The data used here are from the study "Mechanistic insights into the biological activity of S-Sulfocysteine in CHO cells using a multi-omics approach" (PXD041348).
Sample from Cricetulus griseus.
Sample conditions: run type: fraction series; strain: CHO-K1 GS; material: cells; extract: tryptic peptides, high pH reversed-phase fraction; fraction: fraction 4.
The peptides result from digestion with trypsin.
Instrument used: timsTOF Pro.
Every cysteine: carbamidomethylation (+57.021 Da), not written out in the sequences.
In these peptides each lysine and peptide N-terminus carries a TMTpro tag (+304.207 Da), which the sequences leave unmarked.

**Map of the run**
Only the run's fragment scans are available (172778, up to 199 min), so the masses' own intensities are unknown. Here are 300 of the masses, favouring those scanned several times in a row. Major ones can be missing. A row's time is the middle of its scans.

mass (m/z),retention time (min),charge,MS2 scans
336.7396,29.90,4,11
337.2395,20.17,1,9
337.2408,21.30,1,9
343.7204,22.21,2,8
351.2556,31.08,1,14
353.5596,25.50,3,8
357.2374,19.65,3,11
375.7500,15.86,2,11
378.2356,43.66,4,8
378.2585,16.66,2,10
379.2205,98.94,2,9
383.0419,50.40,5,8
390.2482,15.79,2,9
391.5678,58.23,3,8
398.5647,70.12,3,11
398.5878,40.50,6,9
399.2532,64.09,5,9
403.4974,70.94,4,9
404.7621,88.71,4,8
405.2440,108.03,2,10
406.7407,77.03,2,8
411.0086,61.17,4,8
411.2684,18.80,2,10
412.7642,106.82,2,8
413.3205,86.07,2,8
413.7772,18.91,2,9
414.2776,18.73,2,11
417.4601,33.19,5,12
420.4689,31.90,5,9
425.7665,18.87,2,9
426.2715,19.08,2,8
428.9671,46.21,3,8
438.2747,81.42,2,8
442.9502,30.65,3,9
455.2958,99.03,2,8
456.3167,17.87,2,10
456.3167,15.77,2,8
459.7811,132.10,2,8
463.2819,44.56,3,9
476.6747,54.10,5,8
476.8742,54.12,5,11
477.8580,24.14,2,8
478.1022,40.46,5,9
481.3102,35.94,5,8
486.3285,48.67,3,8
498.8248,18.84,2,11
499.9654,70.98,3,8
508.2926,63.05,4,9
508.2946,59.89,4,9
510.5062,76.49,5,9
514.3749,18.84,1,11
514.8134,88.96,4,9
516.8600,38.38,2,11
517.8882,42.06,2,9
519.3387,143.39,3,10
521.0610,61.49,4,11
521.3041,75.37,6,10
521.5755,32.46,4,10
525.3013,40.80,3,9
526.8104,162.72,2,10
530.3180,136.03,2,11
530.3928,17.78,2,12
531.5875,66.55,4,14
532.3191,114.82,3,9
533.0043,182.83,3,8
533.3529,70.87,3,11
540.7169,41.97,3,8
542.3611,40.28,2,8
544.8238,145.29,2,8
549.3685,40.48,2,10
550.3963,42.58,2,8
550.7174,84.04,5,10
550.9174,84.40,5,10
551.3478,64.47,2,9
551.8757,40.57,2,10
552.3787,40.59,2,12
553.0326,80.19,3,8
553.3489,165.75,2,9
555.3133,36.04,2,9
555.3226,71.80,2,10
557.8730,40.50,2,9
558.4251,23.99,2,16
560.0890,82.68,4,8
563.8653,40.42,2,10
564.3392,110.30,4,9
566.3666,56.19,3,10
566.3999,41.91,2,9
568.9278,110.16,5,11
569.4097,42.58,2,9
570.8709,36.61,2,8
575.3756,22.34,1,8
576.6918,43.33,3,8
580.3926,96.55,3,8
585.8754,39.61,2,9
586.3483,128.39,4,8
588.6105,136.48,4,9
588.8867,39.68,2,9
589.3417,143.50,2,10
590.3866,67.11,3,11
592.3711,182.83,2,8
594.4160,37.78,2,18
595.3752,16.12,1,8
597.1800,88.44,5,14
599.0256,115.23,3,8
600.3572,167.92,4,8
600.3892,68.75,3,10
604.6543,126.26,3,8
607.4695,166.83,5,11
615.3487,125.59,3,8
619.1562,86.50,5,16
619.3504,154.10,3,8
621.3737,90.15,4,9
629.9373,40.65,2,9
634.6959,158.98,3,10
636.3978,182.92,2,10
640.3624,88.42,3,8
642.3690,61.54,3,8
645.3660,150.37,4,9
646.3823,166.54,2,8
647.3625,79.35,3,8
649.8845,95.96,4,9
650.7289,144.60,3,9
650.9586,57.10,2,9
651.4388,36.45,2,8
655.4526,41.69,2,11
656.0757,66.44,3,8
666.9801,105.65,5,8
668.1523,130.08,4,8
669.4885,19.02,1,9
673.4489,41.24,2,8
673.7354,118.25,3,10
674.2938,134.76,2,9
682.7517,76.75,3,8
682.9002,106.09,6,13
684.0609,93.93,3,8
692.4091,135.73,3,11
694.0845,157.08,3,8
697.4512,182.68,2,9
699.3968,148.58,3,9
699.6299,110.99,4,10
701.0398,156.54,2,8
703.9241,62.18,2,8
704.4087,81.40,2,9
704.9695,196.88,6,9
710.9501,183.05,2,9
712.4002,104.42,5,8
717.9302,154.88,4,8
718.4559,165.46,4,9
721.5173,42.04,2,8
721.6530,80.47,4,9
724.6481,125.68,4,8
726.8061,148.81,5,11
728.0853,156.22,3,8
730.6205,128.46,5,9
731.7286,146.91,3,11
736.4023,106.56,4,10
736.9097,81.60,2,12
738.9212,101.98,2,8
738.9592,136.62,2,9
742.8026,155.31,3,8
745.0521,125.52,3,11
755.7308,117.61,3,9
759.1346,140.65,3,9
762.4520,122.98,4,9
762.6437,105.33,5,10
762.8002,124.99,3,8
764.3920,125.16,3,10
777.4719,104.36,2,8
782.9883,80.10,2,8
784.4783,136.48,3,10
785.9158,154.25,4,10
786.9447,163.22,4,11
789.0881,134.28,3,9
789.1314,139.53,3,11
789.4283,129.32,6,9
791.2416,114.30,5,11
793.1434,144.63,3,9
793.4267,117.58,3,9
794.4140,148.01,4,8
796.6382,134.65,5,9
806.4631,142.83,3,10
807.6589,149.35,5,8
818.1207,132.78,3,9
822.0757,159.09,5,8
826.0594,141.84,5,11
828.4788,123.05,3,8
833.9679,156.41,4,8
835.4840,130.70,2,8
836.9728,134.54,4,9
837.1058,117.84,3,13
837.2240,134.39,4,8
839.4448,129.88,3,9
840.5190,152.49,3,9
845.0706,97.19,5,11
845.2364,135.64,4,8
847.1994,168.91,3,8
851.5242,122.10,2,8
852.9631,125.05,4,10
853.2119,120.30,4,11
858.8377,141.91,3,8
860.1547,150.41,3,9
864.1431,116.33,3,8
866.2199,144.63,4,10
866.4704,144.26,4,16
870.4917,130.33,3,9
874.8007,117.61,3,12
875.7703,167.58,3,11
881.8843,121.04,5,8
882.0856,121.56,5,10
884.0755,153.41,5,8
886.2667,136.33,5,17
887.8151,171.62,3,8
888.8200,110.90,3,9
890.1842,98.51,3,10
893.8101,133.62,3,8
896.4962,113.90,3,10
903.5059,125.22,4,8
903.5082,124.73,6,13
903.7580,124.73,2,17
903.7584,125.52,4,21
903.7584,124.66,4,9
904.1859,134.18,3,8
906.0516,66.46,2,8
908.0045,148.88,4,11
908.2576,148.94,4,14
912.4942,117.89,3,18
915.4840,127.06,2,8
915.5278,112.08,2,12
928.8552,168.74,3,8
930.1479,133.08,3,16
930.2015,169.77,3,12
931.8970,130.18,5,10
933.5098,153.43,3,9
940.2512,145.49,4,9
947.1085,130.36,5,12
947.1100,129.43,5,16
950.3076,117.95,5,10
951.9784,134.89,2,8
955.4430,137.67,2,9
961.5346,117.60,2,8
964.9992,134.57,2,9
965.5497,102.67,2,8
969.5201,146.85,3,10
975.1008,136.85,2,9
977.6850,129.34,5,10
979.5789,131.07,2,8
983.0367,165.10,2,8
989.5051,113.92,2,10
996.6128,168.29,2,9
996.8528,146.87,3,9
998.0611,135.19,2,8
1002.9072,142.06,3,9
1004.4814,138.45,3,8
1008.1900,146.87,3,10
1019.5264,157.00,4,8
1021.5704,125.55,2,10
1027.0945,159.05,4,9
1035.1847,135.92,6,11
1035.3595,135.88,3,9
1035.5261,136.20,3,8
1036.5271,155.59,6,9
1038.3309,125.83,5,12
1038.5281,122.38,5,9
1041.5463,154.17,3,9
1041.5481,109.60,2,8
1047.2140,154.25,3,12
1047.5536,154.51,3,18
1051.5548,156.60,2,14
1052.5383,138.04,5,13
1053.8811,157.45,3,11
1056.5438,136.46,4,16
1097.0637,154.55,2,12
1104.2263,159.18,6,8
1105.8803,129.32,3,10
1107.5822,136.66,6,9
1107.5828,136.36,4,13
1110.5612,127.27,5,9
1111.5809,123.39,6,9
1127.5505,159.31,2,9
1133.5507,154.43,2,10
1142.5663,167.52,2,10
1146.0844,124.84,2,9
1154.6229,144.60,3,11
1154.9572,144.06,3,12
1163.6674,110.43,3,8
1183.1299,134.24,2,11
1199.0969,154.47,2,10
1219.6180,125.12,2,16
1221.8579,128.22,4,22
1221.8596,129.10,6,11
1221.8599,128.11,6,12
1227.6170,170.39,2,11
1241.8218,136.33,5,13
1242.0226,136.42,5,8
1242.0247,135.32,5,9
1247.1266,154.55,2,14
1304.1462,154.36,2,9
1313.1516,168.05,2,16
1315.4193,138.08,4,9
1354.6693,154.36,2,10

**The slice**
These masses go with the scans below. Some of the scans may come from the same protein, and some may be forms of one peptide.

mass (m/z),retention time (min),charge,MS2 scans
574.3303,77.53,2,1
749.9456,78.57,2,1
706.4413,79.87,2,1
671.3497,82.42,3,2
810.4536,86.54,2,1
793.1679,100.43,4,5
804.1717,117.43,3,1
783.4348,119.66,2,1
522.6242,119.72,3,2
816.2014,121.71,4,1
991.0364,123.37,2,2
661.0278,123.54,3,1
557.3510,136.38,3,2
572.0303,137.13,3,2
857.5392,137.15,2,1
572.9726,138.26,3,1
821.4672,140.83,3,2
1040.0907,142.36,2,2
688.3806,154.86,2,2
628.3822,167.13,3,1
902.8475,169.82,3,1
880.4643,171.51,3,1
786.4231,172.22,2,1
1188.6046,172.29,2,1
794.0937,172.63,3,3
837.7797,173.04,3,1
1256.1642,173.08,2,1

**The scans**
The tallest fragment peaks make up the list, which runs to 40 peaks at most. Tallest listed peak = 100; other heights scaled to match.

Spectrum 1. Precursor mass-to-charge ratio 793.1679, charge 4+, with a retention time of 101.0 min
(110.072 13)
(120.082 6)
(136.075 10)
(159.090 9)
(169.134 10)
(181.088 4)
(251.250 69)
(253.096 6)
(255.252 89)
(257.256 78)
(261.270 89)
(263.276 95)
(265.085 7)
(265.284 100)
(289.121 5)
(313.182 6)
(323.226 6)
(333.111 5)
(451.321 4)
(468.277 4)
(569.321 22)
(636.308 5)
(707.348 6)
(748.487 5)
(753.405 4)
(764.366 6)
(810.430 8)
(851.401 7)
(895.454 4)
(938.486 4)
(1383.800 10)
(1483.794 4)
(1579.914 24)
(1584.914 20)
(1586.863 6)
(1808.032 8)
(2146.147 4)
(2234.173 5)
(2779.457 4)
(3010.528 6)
Potential peptides: unassigned

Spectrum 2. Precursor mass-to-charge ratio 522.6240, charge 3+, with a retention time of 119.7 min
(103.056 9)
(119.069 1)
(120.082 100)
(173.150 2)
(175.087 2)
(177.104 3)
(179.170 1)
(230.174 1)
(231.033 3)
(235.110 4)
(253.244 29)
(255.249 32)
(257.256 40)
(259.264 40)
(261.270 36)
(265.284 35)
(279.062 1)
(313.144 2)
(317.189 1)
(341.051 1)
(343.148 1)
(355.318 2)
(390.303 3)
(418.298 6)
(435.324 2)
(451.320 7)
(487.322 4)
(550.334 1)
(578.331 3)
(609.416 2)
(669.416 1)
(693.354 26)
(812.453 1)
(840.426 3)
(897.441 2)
Potential peptides: {"LCDFGFAK": "50%", "ICDFGFAK": "50%"}
Fragment ions (first sequence): 120.082 = immonium F, 693.354 = b_3, 451.320 = y_1, 418.298 = b_1, 390.303 = a_1, 578.331 = b_2, 840.426 = b_4, 897.441 = b_5, 669.416 = y_3, 550.334 = a_2

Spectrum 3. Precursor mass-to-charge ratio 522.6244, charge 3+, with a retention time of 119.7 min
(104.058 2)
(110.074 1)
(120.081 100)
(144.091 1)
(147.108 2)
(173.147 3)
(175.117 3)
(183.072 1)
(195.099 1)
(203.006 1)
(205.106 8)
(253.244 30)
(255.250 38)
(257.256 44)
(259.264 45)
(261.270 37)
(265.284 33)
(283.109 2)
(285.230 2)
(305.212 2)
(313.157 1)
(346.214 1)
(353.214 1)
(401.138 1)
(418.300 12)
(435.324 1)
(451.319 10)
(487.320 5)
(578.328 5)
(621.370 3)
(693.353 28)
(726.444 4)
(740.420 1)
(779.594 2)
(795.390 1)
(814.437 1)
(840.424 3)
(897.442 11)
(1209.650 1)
Potential peptides: {"LCDFGFAK": "50%", "ICDFGFAK": "50%"}
Fragment ions (first sequence): 120.081 = immonium F, 693.353 = b_3, 418.300 = b_1, 897.442 = b_5, 451.319 = y_1, 578.328 = b_2, 726.444 = y_4, 840.424 = b_4, 305.212 = intact tag

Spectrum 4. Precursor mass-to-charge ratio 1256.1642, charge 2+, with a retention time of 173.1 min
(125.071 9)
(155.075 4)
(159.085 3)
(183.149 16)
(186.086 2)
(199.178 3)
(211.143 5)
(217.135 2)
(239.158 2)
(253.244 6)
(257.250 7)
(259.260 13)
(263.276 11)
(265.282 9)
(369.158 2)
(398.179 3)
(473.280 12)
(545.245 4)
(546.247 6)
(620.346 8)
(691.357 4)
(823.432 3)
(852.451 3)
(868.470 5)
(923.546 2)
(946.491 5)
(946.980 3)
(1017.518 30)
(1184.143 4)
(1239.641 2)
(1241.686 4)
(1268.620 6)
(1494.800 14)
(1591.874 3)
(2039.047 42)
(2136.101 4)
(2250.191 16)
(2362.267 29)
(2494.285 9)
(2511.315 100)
Potential peptides: {"HEPVGVCGQIIPWNFPLLM": "90%"}
Fragment ions: 2511.315 = prec, 2039.047 = b_15, 1017.518 = y_8, 2362.267 = b_18, 1494.800 = b_11, 473.280 = y_4, 620.346 = y_5, 1268.620 = b_9, 946.491 = b_14²⁺, 691.357 = b_10²⁺, 2136.101 = b_16, 1591.874 = b_12, 398.179 = int PWN

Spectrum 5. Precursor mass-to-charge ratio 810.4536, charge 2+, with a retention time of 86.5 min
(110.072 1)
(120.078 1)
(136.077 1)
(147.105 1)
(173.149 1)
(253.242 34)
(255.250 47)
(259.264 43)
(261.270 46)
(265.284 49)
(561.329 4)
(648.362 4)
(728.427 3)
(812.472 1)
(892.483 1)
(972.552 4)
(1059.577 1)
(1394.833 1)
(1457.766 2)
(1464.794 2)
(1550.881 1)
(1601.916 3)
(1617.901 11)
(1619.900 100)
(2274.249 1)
Potential peptides: {"GAQSPFGGYK": "75%"}
Fragment ions: 1619.900 = prec, 972.552 = y_6, 648.362 = b_4, 561.329 = b_3, 728.427 = y_4, 1059.577 = y_7, 136.077 = immonium Y, 892.483 = b_6

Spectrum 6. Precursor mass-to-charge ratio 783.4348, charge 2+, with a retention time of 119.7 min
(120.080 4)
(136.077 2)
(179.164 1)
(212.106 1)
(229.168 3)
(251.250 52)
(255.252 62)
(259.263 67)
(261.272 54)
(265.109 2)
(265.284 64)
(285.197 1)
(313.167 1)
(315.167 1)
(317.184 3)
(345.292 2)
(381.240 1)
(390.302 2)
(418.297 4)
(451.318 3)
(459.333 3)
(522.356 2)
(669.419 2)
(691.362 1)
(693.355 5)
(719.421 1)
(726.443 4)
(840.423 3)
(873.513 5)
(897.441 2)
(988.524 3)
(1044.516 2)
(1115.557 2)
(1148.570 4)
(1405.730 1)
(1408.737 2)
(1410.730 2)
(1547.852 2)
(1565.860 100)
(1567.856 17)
Potential peptides: {"LCDFGFAK": "45%", "ICDFGFAK": "45%"}
Fragment ions (first sequence): 1565.860 = prec, 693.355 = b_3, 873.513 = y_5, 418.297 = b_1, 1148.570 = y_7, 120.080 = immonium F, 726.443 = y_4, 840.423 = b_4, 451.318 = y_1, 1044.516 = b_6, 522.356 = y_2, 897.441 = b_5, 1115.557 = b_7, 390.302 = a_1, 669.419 = y_3

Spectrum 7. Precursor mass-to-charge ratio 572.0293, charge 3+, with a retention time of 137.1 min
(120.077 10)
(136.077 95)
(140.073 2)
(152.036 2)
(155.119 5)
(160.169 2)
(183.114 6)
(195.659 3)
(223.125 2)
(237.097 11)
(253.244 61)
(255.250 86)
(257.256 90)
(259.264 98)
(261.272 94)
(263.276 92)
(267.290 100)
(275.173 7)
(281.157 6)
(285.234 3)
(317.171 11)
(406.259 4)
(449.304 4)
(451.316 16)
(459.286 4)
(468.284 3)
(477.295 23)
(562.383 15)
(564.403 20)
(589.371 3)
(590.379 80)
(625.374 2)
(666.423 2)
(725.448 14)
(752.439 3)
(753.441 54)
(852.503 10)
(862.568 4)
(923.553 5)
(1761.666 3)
Potential peptides: {"TALYVANLIK": "99%"}
Fragment ions: 136.077 = immonium Y, 590.379 = b_3, 753.441 = b_4, 477.295 = b_2, 564.403 = y_2, 451.316 = y_1, 562.383 = a_3, 725.448 = a_4, 852.503 = b_5, 923.553 = b_6, 449.304 = a_2, 459.286 = b_2-H2O, 406.259 = b_1, 862.568 = y_5

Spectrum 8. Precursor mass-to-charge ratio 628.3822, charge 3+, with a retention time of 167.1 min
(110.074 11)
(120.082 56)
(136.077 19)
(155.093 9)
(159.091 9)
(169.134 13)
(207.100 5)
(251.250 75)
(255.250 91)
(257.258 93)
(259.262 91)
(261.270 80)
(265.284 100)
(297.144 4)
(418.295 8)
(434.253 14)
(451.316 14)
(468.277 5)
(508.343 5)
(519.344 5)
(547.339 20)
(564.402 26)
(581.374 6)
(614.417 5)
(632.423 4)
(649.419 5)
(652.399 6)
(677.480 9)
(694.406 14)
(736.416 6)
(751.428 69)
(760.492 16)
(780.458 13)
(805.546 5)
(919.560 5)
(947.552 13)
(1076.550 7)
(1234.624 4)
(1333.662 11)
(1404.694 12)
Potential peptides: {"EIFGPVMQILK": "99%"}
Fragment ions: 751.428 = b_4, 120.082 = immonium F, 564.402 = y_2, 547.339 = b_2, 694.406 = b_3, 451.316 = y_1, 434.253 = b_1, 947.552 = b_6, 677.480 = y_3, 919.560 = y_5-NH3, 519.344 = a_2, 805.546 = y_4

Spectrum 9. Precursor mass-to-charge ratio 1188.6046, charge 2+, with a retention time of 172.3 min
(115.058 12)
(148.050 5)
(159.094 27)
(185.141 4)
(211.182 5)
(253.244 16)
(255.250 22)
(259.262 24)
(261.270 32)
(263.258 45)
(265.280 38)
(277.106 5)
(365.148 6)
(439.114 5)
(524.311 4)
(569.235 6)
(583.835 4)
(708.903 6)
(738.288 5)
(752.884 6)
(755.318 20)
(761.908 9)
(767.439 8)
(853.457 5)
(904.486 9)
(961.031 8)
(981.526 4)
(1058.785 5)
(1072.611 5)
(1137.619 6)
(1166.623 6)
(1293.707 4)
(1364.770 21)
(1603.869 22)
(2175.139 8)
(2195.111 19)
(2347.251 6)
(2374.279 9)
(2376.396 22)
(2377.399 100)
Potential peptides: {"ANYLSQALQAGTVWINCY": "90%"}
Fragment ions: 159.094 = immonium W, 1603.869 = b_13-H2O, 755.318 = y_5, 2195.111 = b_17, 569.235 = y_4, 738.288 = y_5-NH3, 1293.707 = b_9, 981.526 = b_6

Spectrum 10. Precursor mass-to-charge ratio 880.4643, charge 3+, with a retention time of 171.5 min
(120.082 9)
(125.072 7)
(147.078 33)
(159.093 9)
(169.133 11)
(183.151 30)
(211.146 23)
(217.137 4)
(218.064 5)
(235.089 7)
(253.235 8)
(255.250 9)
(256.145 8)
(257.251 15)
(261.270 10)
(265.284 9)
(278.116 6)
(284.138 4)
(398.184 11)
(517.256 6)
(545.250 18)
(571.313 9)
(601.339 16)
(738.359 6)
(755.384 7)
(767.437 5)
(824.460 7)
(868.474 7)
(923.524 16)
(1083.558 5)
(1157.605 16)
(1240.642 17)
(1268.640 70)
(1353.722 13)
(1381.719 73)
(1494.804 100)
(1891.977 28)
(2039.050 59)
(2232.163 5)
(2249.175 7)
Relative to scan 4, the neutral mass is about 128.06 Da heavier. Shared peaks include that scan's b_9, b_11 and b_15. Shifted by that mass: that scan's y_4 to 601.339 (y_5 here).
Potential peptides: {"HEPVGVCGQIIPWNFPLLMQ": "99%"}
Fragment ions: 1494.804 = b_11, 1381.719 = b_10, 1268.640 = b_9, 2039.050 = b_15, 147.078 = y_1, 183.151 = int IP-CO, 1891.977 = b_14, 211.146 = int IP, 545.250 = int PWNF, 1240.642 = a_9, 923.524 = b_6, 601.339 = y_5, 1353.722 = a_10, 398.184 = int PWN, 159.093 = immonium W, 120.082 = immonium F, 571.313 = b_2, 256.145 = int PW-CO, 755.384 = int PWNFPL, 2249.175 = b_17, 824.460 = b_5, 278.116 = y_2, 767.437 = b_4, 1083.558 = b_7, 2232.163 = b_17-NH3, 284.138 = int PW

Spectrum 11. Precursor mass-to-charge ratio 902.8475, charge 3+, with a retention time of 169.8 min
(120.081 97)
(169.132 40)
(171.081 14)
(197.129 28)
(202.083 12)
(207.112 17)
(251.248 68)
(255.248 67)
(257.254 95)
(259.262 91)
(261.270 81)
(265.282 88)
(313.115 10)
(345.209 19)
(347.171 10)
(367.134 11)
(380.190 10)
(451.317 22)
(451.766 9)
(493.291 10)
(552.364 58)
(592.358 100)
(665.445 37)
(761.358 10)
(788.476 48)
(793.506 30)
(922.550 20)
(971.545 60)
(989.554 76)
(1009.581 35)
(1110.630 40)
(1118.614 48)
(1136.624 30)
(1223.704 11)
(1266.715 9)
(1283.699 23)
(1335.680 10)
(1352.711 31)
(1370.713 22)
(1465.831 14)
Potential peptides: {"TSVPVNSFFSLITSEQLTK": "99%"}
Fragment ions: 592.358 = b_3, 120.081 = immonium F, 989.554 = b_7, 971.545 = b_7-H2O, 552.364 = y_2, 788.476 = b_5, 1118.614 = b_8-H2O, 169.132 = int VP-CO, 1110.630 = y_7, 665.445 = y_3, 1009.581 = y_6, 1352.711 = b_10-H2O, 793.506 = y_4, 1136.624 = b_8, 197.129 = int VP, 1283.699 = b_9, 451.317 = y_1, 1370.713 = b_10, 922.550 = y_5, 202.083 = int NS, 1223.704 = y_8, 493.291 = b_2

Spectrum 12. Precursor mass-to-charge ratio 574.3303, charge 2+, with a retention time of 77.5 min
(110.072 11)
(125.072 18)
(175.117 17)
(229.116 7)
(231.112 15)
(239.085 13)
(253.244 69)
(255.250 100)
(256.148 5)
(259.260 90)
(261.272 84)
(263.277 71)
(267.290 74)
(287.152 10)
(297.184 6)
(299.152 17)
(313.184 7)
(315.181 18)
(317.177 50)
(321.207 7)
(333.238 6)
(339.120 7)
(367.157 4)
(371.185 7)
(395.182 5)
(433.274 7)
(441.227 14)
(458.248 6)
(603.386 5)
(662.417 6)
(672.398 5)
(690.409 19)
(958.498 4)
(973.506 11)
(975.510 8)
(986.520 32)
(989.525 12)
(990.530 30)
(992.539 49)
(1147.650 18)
Potential peptides: none found

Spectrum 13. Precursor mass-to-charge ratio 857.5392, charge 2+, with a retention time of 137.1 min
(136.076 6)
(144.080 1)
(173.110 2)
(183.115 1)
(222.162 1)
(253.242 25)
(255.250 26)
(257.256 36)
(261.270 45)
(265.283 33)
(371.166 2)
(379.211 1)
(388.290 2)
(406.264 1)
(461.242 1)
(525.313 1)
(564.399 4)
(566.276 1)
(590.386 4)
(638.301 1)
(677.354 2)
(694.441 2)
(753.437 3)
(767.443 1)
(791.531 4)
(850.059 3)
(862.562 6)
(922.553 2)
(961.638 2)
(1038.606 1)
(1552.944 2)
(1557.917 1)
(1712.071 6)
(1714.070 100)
The same neutral mass as scan 7, at another charge and at about the same time. Shared peaks include that scan's b_1, b_3, b_4, y_2 and y_5.
Potential peptides: {"TALYVANLIK": "90%"}
Fragment ions: 1714.070 = prec, 136.076 = immonium Y, 862.562 = y_5, 791.531 = y_4, 590.386 = b_3, 564.399 = y_2, 753.437 = b_4, 961.638 = y_6, 406.264 = b_1

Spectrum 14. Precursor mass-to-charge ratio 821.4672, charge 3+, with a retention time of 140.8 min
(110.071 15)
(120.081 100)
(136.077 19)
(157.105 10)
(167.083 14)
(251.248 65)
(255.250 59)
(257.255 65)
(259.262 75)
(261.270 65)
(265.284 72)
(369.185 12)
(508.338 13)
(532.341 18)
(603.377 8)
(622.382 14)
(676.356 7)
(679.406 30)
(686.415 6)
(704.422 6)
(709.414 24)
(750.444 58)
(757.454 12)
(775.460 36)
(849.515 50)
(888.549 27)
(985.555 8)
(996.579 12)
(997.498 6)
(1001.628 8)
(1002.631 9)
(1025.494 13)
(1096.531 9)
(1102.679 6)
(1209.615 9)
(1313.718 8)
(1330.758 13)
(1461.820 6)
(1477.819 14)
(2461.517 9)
Potential peptides: {"GLQTAILTNNFYLSNGK": "99%"}
Fragment ions: 120.081 = immonium F, 775.460 = b_5, 888.549 = b_6, 709.414 = y_4, 136.077 = immonium Y, 1477.819 = b_11, 622.382 = y_3, 1330.758 = b_10, 508.338 = y_2, 757.454 = b_5-H2O, 1002.631 = b_7 iso1, 1001.628 = b_7, 985.555 = y_6, 603.377 = b_3, 704.422 = b_4, 1102.679 = b_8, 686.415 = b_4-H2O

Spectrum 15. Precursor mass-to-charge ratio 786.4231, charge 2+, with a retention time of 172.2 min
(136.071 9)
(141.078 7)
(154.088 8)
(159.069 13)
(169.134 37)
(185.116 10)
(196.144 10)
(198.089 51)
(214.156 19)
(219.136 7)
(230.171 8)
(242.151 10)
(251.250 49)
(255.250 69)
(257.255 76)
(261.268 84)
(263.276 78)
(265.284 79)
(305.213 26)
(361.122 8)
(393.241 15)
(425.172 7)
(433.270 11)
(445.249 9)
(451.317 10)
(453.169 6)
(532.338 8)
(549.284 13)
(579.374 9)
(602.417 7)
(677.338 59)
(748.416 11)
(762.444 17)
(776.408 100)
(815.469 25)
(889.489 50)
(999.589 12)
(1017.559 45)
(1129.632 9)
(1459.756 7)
Potential peptides: unknown

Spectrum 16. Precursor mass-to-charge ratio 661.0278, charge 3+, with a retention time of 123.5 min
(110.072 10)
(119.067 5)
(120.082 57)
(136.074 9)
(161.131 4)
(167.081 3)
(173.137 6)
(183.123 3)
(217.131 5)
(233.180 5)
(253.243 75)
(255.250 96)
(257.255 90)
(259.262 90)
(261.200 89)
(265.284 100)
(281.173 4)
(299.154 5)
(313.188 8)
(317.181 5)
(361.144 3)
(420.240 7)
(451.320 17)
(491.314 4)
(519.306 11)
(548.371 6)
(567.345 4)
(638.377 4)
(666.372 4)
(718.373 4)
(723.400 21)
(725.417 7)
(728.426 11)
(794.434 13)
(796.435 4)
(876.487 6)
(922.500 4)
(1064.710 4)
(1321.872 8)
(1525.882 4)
Potential peptides: {"DVFGAQSPFGGYK": "95%"}
Fragment ions: 120.082 = immonium F, 723.400 = b_4, 451.320 = y_1, 794.434 = b_5, 728.426 = y_4, 519.306 = b_2, 136.074 = immonium Y, 420.240 = b_1, 666.372 = b_3, 638.377 = a_3, 491.314 = a_2, 922.500 = b_6

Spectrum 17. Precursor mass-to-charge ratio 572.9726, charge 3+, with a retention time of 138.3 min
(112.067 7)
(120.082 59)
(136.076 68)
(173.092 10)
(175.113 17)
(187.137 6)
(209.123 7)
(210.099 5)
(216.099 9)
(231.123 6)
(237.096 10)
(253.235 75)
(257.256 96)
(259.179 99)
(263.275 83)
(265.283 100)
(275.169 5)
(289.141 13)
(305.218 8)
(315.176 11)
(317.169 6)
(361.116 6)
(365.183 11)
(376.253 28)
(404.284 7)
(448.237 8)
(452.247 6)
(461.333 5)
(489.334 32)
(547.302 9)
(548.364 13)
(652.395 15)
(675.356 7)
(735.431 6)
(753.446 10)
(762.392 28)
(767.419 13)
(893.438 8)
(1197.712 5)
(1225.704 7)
Potential peptides: {"AIYTAMSQVLCR": "99%"}
Fragment ions: 136.076 = immonium Y, 489.334 = b_2, 762.392 = y_6, 376.253 = b_1, 652.395 = b_3, 753.446 = b_4, 547.302 = y_4, 893.438 = y_7, 448.237 = y_3, 675.356 = y_5, 735.431 = b_4-H2O, 461.333 = a_2

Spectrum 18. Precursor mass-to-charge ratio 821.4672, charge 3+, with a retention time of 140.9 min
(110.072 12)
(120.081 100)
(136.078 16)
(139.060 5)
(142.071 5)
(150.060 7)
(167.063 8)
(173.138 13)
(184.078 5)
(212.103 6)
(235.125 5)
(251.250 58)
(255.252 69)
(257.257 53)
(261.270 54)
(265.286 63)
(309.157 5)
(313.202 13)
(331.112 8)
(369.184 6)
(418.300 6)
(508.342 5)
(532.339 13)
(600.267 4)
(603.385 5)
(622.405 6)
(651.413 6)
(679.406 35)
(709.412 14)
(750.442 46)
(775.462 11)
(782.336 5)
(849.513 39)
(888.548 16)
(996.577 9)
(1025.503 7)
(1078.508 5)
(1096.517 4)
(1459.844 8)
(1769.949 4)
Same precursor as scan 14 and at about the same time. Recurring here: that scan's b_3, b_5, b_6, y_2 and y_4.
Potential peptides: {"GLQTAILTNNFYLSNGK": "90%"}
Fragment ions: 120.081 = immonium F, 136.078 = immonium Y, 888.548 = b_6, 709.412 = y_4, 775.462 = b_5, 1459.844 = b_11-H2O, 508.342 = y_2, 603.385 = b_3

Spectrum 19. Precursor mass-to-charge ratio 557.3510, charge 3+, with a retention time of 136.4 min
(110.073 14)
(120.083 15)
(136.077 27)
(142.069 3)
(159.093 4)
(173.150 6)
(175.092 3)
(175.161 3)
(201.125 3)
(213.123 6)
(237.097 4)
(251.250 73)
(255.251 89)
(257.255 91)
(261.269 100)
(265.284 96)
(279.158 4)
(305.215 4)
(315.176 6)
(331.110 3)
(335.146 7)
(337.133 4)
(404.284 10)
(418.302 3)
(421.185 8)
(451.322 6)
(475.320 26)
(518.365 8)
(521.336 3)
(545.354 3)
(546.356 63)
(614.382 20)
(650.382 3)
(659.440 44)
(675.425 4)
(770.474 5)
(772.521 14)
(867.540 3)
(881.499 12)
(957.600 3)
Potential peptides: {"VAAILQGVYK": "99%"}
Fragment ions: 546.356 = b_3, 659.440 = b_4, 136.077 = immonium Y, 475.320 = b_2, 614.382 = y_2, 772.521 = b_5, 881.499 = y_5-NH3, 404.284 = b_1, 518.365 = a_3, 451.322 = y_1, 770.474 = y_4, 305.215 = intact tag, 957.600 = b_7

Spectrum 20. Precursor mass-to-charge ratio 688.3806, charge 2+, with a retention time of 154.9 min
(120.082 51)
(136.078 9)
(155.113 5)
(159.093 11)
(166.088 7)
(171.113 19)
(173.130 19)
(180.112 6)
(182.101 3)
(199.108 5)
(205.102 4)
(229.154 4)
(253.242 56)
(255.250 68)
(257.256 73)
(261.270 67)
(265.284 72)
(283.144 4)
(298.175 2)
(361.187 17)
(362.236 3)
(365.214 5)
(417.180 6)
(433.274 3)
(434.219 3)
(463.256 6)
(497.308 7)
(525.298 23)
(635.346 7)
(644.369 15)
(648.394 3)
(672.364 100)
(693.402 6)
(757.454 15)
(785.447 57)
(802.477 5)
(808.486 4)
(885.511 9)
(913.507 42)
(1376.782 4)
Potential peptides: {"GYFIQPTVF": "98%"}
Fragment ions: 672.364 = b_3, 785.447 = b_4, 120.082 = immonium F, 913.507 = b_5, 525.298 = b_2, 757.454 = a_4, 644.369 = a_3, 136.078 = immonium Y, 885.511 = a_5, 166.088 = y_1, 497.308 = a_2, 463.256 = y_4, 362.236 = b_1, 298.175 = int PTV

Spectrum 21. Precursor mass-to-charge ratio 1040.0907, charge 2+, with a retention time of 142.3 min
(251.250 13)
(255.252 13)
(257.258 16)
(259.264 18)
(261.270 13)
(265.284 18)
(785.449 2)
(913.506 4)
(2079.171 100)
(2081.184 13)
Potential peptides: {"GYFIQPTVFGDVK": "60%"}
Fragment ions: 2079.171 = prec, 913.506 = b_5, 785.449 = b_4

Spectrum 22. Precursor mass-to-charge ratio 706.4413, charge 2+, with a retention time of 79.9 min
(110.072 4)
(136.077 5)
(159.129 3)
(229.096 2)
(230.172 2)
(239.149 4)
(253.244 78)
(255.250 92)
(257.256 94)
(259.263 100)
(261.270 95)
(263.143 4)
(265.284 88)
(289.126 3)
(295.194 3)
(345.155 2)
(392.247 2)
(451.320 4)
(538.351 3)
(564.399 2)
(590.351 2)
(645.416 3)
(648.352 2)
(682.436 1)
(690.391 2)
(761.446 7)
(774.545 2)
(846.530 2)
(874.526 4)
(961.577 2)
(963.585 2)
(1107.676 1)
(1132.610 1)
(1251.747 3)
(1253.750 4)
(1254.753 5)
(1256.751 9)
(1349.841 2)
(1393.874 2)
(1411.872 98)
Potential peptides: {"SAGAGIISK": "90%"}
Fragment ions: 1411.872 = prec, 761.446 = b_6, 874.526 = b_7, 451.320 = y_1, 538.351 = y_2, 648.352 = b_5, 392.247 = b_1, 961.577 = b_8, 846.530 = a_7

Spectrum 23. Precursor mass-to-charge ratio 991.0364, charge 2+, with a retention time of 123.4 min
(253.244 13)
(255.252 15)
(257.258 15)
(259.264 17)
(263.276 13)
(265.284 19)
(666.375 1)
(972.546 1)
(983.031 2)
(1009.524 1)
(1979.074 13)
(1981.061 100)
Potential peptides: {"DVFGAQSPFGGYK": "60%"}
Fragment ions: 1981.061 = prec, 972.546 = y_6, 666.375 = b_3, 1009.524 = b_7

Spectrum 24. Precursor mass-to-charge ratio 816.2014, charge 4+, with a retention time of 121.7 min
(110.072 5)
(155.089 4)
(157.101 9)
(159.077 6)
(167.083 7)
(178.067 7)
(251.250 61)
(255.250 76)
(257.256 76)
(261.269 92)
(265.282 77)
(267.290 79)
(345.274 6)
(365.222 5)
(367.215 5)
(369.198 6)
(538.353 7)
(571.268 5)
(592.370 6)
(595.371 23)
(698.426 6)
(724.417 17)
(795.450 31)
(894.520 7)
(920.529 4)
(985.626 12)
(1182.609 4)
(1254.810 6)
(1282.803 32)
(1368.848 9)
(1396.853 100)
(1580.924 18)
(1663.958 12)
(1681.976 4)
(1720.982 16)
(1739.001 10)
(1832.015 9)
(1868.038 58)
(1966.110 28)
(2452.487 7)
Potential peptides: {"KTFPTVNPSTGEVICQVAEGSK": "99%"}
Fragment ions: 1396.853 = b_7, 1868.038 = b_12, 1282.803 = b_6, 795.450 = y_5, 595.371 = y_3, 1580.924 = b_9, 724.417 = y_4, 1720.982 = b_11-H2O, 1663.958 = b_10-H2O, 985.626 = b_3, 1739.001 = b_11, 1368.848 = a_7, 538.353 = y_2, 894.520 = y_6, 592.370 = b_5²⁺, 1254.810 = a_6, 571.268 = int PSTGEV, 1182.609 = y_8, 1681.976 = b_10

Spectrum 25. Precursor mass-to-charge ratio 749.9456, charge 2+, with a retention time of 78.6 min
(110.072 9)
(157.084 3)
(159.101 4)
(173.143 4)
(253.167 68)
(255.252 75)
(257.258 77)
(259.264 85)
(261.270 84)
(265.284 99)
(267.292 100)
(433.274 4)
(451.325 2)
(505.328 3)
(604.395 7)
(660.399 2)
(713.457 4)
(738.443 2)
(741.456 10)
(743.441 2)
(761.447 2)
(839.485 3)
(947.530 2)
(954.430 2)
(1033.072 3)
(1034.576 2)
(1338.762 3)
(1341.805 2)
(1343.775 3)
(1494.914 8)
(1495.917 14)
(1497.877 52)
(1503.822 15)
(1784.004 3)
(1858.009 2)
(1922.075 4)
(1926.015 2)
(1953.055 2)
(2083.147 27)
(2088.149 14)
Potential peptides: {"QVQTWTK": "90%"}
Fragment ions: 433.274 = b_1, 839.485 = y_4, 761.447 = b_4, 660.399 = b_3, 947.530 = b_5, 738.443 = y_3, 451.325 = y_1, 743.441 = b_4-H2O

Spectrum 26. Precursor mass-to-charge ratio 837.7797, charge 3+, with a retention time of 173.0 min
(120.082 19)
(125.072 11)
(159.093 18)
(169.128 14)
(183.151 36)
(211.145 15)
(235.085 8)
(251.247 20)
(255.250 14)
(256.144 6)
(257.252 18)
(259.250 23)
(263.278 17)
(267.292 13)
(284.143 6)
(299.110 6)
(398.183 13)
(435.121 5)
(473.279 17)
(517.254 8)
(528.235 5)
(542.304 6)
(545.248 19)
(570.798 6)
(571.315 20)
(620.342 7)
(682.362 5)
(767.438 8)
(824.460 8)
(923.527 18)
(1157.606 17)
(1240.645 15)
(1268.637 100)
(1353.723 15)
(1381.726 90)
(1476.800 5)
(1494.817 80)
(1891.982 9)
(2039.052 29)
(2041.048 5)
The same neutral mass as scan 4, at another charge and at about the same time. Recurring here: that scan's b_9, b_11, b_15, y_4 and y_5.
Potential peptides: {"HEPVGVCGQIIPWNFPLLM": "99%"}
Fragment ions: 1268.637 = b_9, 1381.726 = b_10, 1494.817 = b_11, 183.151 = int IP-CO, 2039.052 = b_15, 571.315 = b_2, 120.082 = immonium F, 545.248 = int PWNF, 159.093 = immonium W, 923.527 = b_6, 473.279 = y_4, 211.145 = int IP, 1240.645 = a_9, 1353.723 = a_10, 398.183 = int PWN, 1891.982 = b_14, 824.460 = b_5, 767.438 = b_4, 620.342 = y_5, 570.798 = b_8²⁺, 682.362 = b_10-H2O²⁺, 1476.800 = b_11-H2O

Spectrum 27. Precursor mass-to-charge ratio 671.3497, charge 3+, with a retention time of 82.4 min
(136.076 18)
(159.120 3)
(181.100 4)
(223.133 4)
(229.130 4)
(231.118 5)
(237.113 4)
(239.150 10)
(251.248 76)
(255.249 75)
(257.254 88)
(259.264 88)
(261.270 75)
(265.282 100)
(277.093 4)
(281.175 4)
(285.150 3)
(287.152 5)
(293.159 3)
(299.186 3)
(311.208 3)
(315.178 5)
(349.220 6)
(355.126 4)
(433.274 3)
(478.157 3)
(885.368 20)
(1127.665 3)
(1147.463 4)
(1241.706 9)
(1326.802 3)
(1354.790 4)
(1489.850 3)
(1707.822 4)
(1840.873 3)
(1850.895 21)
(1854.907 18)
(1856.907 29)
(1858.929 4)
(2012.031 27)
Potential peptides: {"QKFDNLYCCR": "90%"}
Fragment ions: 2012.031 = prec, 885.368 = y_6, 136.076 = immonium Y, 1241.706 = b_5, 1354.790 = b_6, 1147.463 = y_8, 1326.802 = a_6, 478.157 = y_3-NH3, 1127.665 = b_4, 433.274 = b_1

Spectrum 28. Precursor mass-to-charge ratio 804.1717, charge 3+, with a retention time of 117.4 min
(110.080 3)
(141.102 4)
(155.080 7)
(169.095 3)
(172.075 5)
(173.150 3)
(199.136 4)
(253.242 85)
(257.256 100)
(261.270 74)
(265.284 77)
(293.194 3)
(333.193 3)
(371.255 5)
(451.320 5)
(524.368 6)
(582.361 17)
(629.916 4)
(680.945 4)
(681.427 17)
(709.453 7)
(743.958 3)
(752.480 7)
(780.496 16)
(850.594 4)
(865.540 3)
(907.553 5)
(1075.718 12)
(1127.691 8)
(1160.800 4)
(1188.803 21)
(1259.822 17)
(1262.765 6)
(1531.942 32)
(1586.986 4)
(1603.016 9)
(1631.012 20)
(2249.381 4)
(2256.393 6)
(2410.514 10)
Potential peptides: {"KLGPALATGNVVVMK": "99%"}
Fragment ions: 1531.942 = b_10, 1188.803 = b_6, 1631.012 = b_11, 681.427 = y_3, 582.361 = y_2, 1259.822 = b_7, 780.496 = y_4, 1075.718 = b_5, 2410.514 = prec, 1603.016 = a_11, 709.453 = b_9²⁺, 451.320 = y_1, 1160.800 = a_6, 850.594 = b_2, 680.945 = b_8²⁺, 865.540 = b_12²⁺

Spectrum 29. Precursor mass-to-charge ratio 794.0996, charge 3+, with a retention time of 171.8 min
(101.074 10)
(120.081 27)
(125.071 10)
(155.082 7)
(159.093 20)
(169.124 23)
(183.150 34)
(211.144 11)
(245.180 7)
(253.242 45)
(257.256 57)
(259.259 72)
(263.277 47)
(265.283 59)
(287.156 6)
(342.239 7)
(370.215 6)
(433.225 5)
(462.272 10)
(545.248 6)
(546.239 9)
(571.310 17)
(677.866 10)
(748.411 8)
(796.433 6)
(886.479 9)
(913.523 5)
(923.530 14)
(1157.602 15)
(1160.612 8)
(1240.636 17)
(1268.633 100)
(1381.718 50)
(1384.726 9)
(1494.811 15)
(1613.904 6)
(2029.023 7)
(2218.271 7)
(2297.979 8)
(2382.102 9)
Against scan 4, the neutral mass is about 131.04 Da lighter. Shared peaks include that scan's b_9 and b_11. Moved by the same mass: that scan's y_4 to 342.239 (y_3 here), y_8 to 886.479 (y_7 here).
Potential peptides: {"HEPVGVCGQIIPWNFPLL": "90%"}
Fragment ions: 1268.633 = b_9, 1381.718 = b_10, 120.081 = immonium F, 159.093 = immonium W, 571.310 = b_2, 1240.636 = a_9, 1494.811 = b_11, 923.530 = b_6, 462.272 = b_6²⁺, 886.479 = y_7, 342.239 = y_3, 545.248 = int PWNF, 796.433 = b_12²⁺

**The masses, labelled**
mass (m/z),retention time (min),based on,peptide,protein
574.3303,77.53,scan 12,unassigned,-
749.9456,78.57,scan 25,QVQTWTK,aldehyde dehydrogenase (NAD(+)) (A0A061IA65)
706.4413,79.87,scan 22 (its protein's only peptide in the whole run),SAGAGIISK,Histone H3.3 (G3HHB8) (rests on one peptide)
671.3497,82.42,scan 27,QKFDNLYCCR,Adenosylhomocysteinase (G3IHR8)
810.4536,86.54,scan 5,GAQSPFGGYK (uncertain),"aldehyde dehydrogenase (NAD(+)) (A0A061IA65), if the peptide is right"
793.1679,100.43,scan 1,unassigned,-
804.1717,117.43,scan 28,KLGPALATGNVVVMK,aldehyde dehydrogenase (NAD(+)) (A0A061IA65)
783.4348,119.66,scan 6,LCDFGFAK (I or L uncertain),aldehyde dehydrogenase (NAD(+)) (A0A061IA65)
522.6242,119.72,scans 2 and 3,LCDFGFAK (I or L uncertain),aldehyde dehydrogenase (NAD(+)) (A0A061IA65)
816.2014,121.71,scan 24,KTFPTVNPSTGEVICQVAEGSK,aldehyde dehydrogenase (NAD(+)) (A0A061IA65)
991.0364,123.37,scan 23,DVFGAQSPFGGYK (uncertain),"aldehyde dehydrogenase (NAD(+)) (A0A061IA65), if the peptide is right"
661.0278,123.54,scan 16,DVFGAQSPFGGYK,aldehyde dehydrogenase (NAD(+)) (A0A061IA65)
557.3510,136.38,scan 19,VAAILQGVYK,aldehyde dehydrogenase (NAD(+)) (A0A061IA65)
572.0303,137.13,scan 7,TALYVANLIK,aldehyde dehydrogenase (NAD(+)) (A0A061IA65)
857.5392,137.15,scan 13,TALYVANLIK,aldehyde dehydrogenase (NAD(+)) (A0A061IA65)
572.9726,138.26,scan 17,AIYTAMSQVLCR,aldehyde dehydrogenase (NAD(+)) (A0A061IA65)
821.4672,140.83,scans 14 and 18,GLQTAILTNNFYLSNGK,aldehyde dehydrogenase (NAD(+)) (A0A061IA65)
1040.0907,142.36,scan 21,GYFIQPTVFGDVK (uncertain),"aldehyde dehydrogenase (NAD(+)) (A0A061IA65), if the peptide is right"
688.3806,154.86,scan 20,GYFIQPTVF,aldehyde dehydrogenase (NAD(+)) (A0A061IA65)
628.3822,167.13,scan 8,EIFGPVMQILK,aldehyde dehydrogenase (NAD(+)) (A0A061IA65)
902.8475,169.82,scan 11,TSVPVNSFFSLITSEQLTK,aldehyde dehydrogenase (NAD(+)) (A0A061IA65)
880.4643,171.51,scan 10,HEPVGVCGQIIPWNFPLLMQ,aldehyde dehydrogenase (NAD(+)) (A0A061IA65)
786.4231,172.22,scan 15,unassigned,-
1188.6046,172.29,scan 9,ANYLSQALQAGTVWINCY,aldehyde dehydrogenase (NAD(+)) (A0A061IA65)
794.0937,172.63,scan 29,HEPVGVCGQIIPWNFPLL,aldehyde dehydrogenase (NAD(+)) (A0A061IA65)
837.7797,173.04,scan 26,HEPVGVCGQIIPWNFPLLM,aldehyde dehydrogenase (NAD(+)) (A0A061IA65)
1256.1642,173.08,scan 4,HEPVGVCGQIIPWNFPLLM,aldehyde dehydrogenase (NAD(+)) (A0A061IA65)

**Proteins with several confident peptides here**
- Scans 2, 3, 4, 6, 7, 8, 9, 10, 11, 13, 14, 16, 17, 18, 19, 20, 24, 25, 26, 28 and 29: 16 peptides of aldehyde dehydrogenase (NAD(+)) (H671_4g11405, A0A061IA65). These scans cover residues 115-133, 149-165, 386-397, 421-427, 558-567, 1001-1022, 1122-1141, 1144-1158, 1166-1175, 1344-1352, 1365-1375, 1405-1435 and 1577-1584 of its 2661 residues. Scans 5, 21 and 23 may belong here too.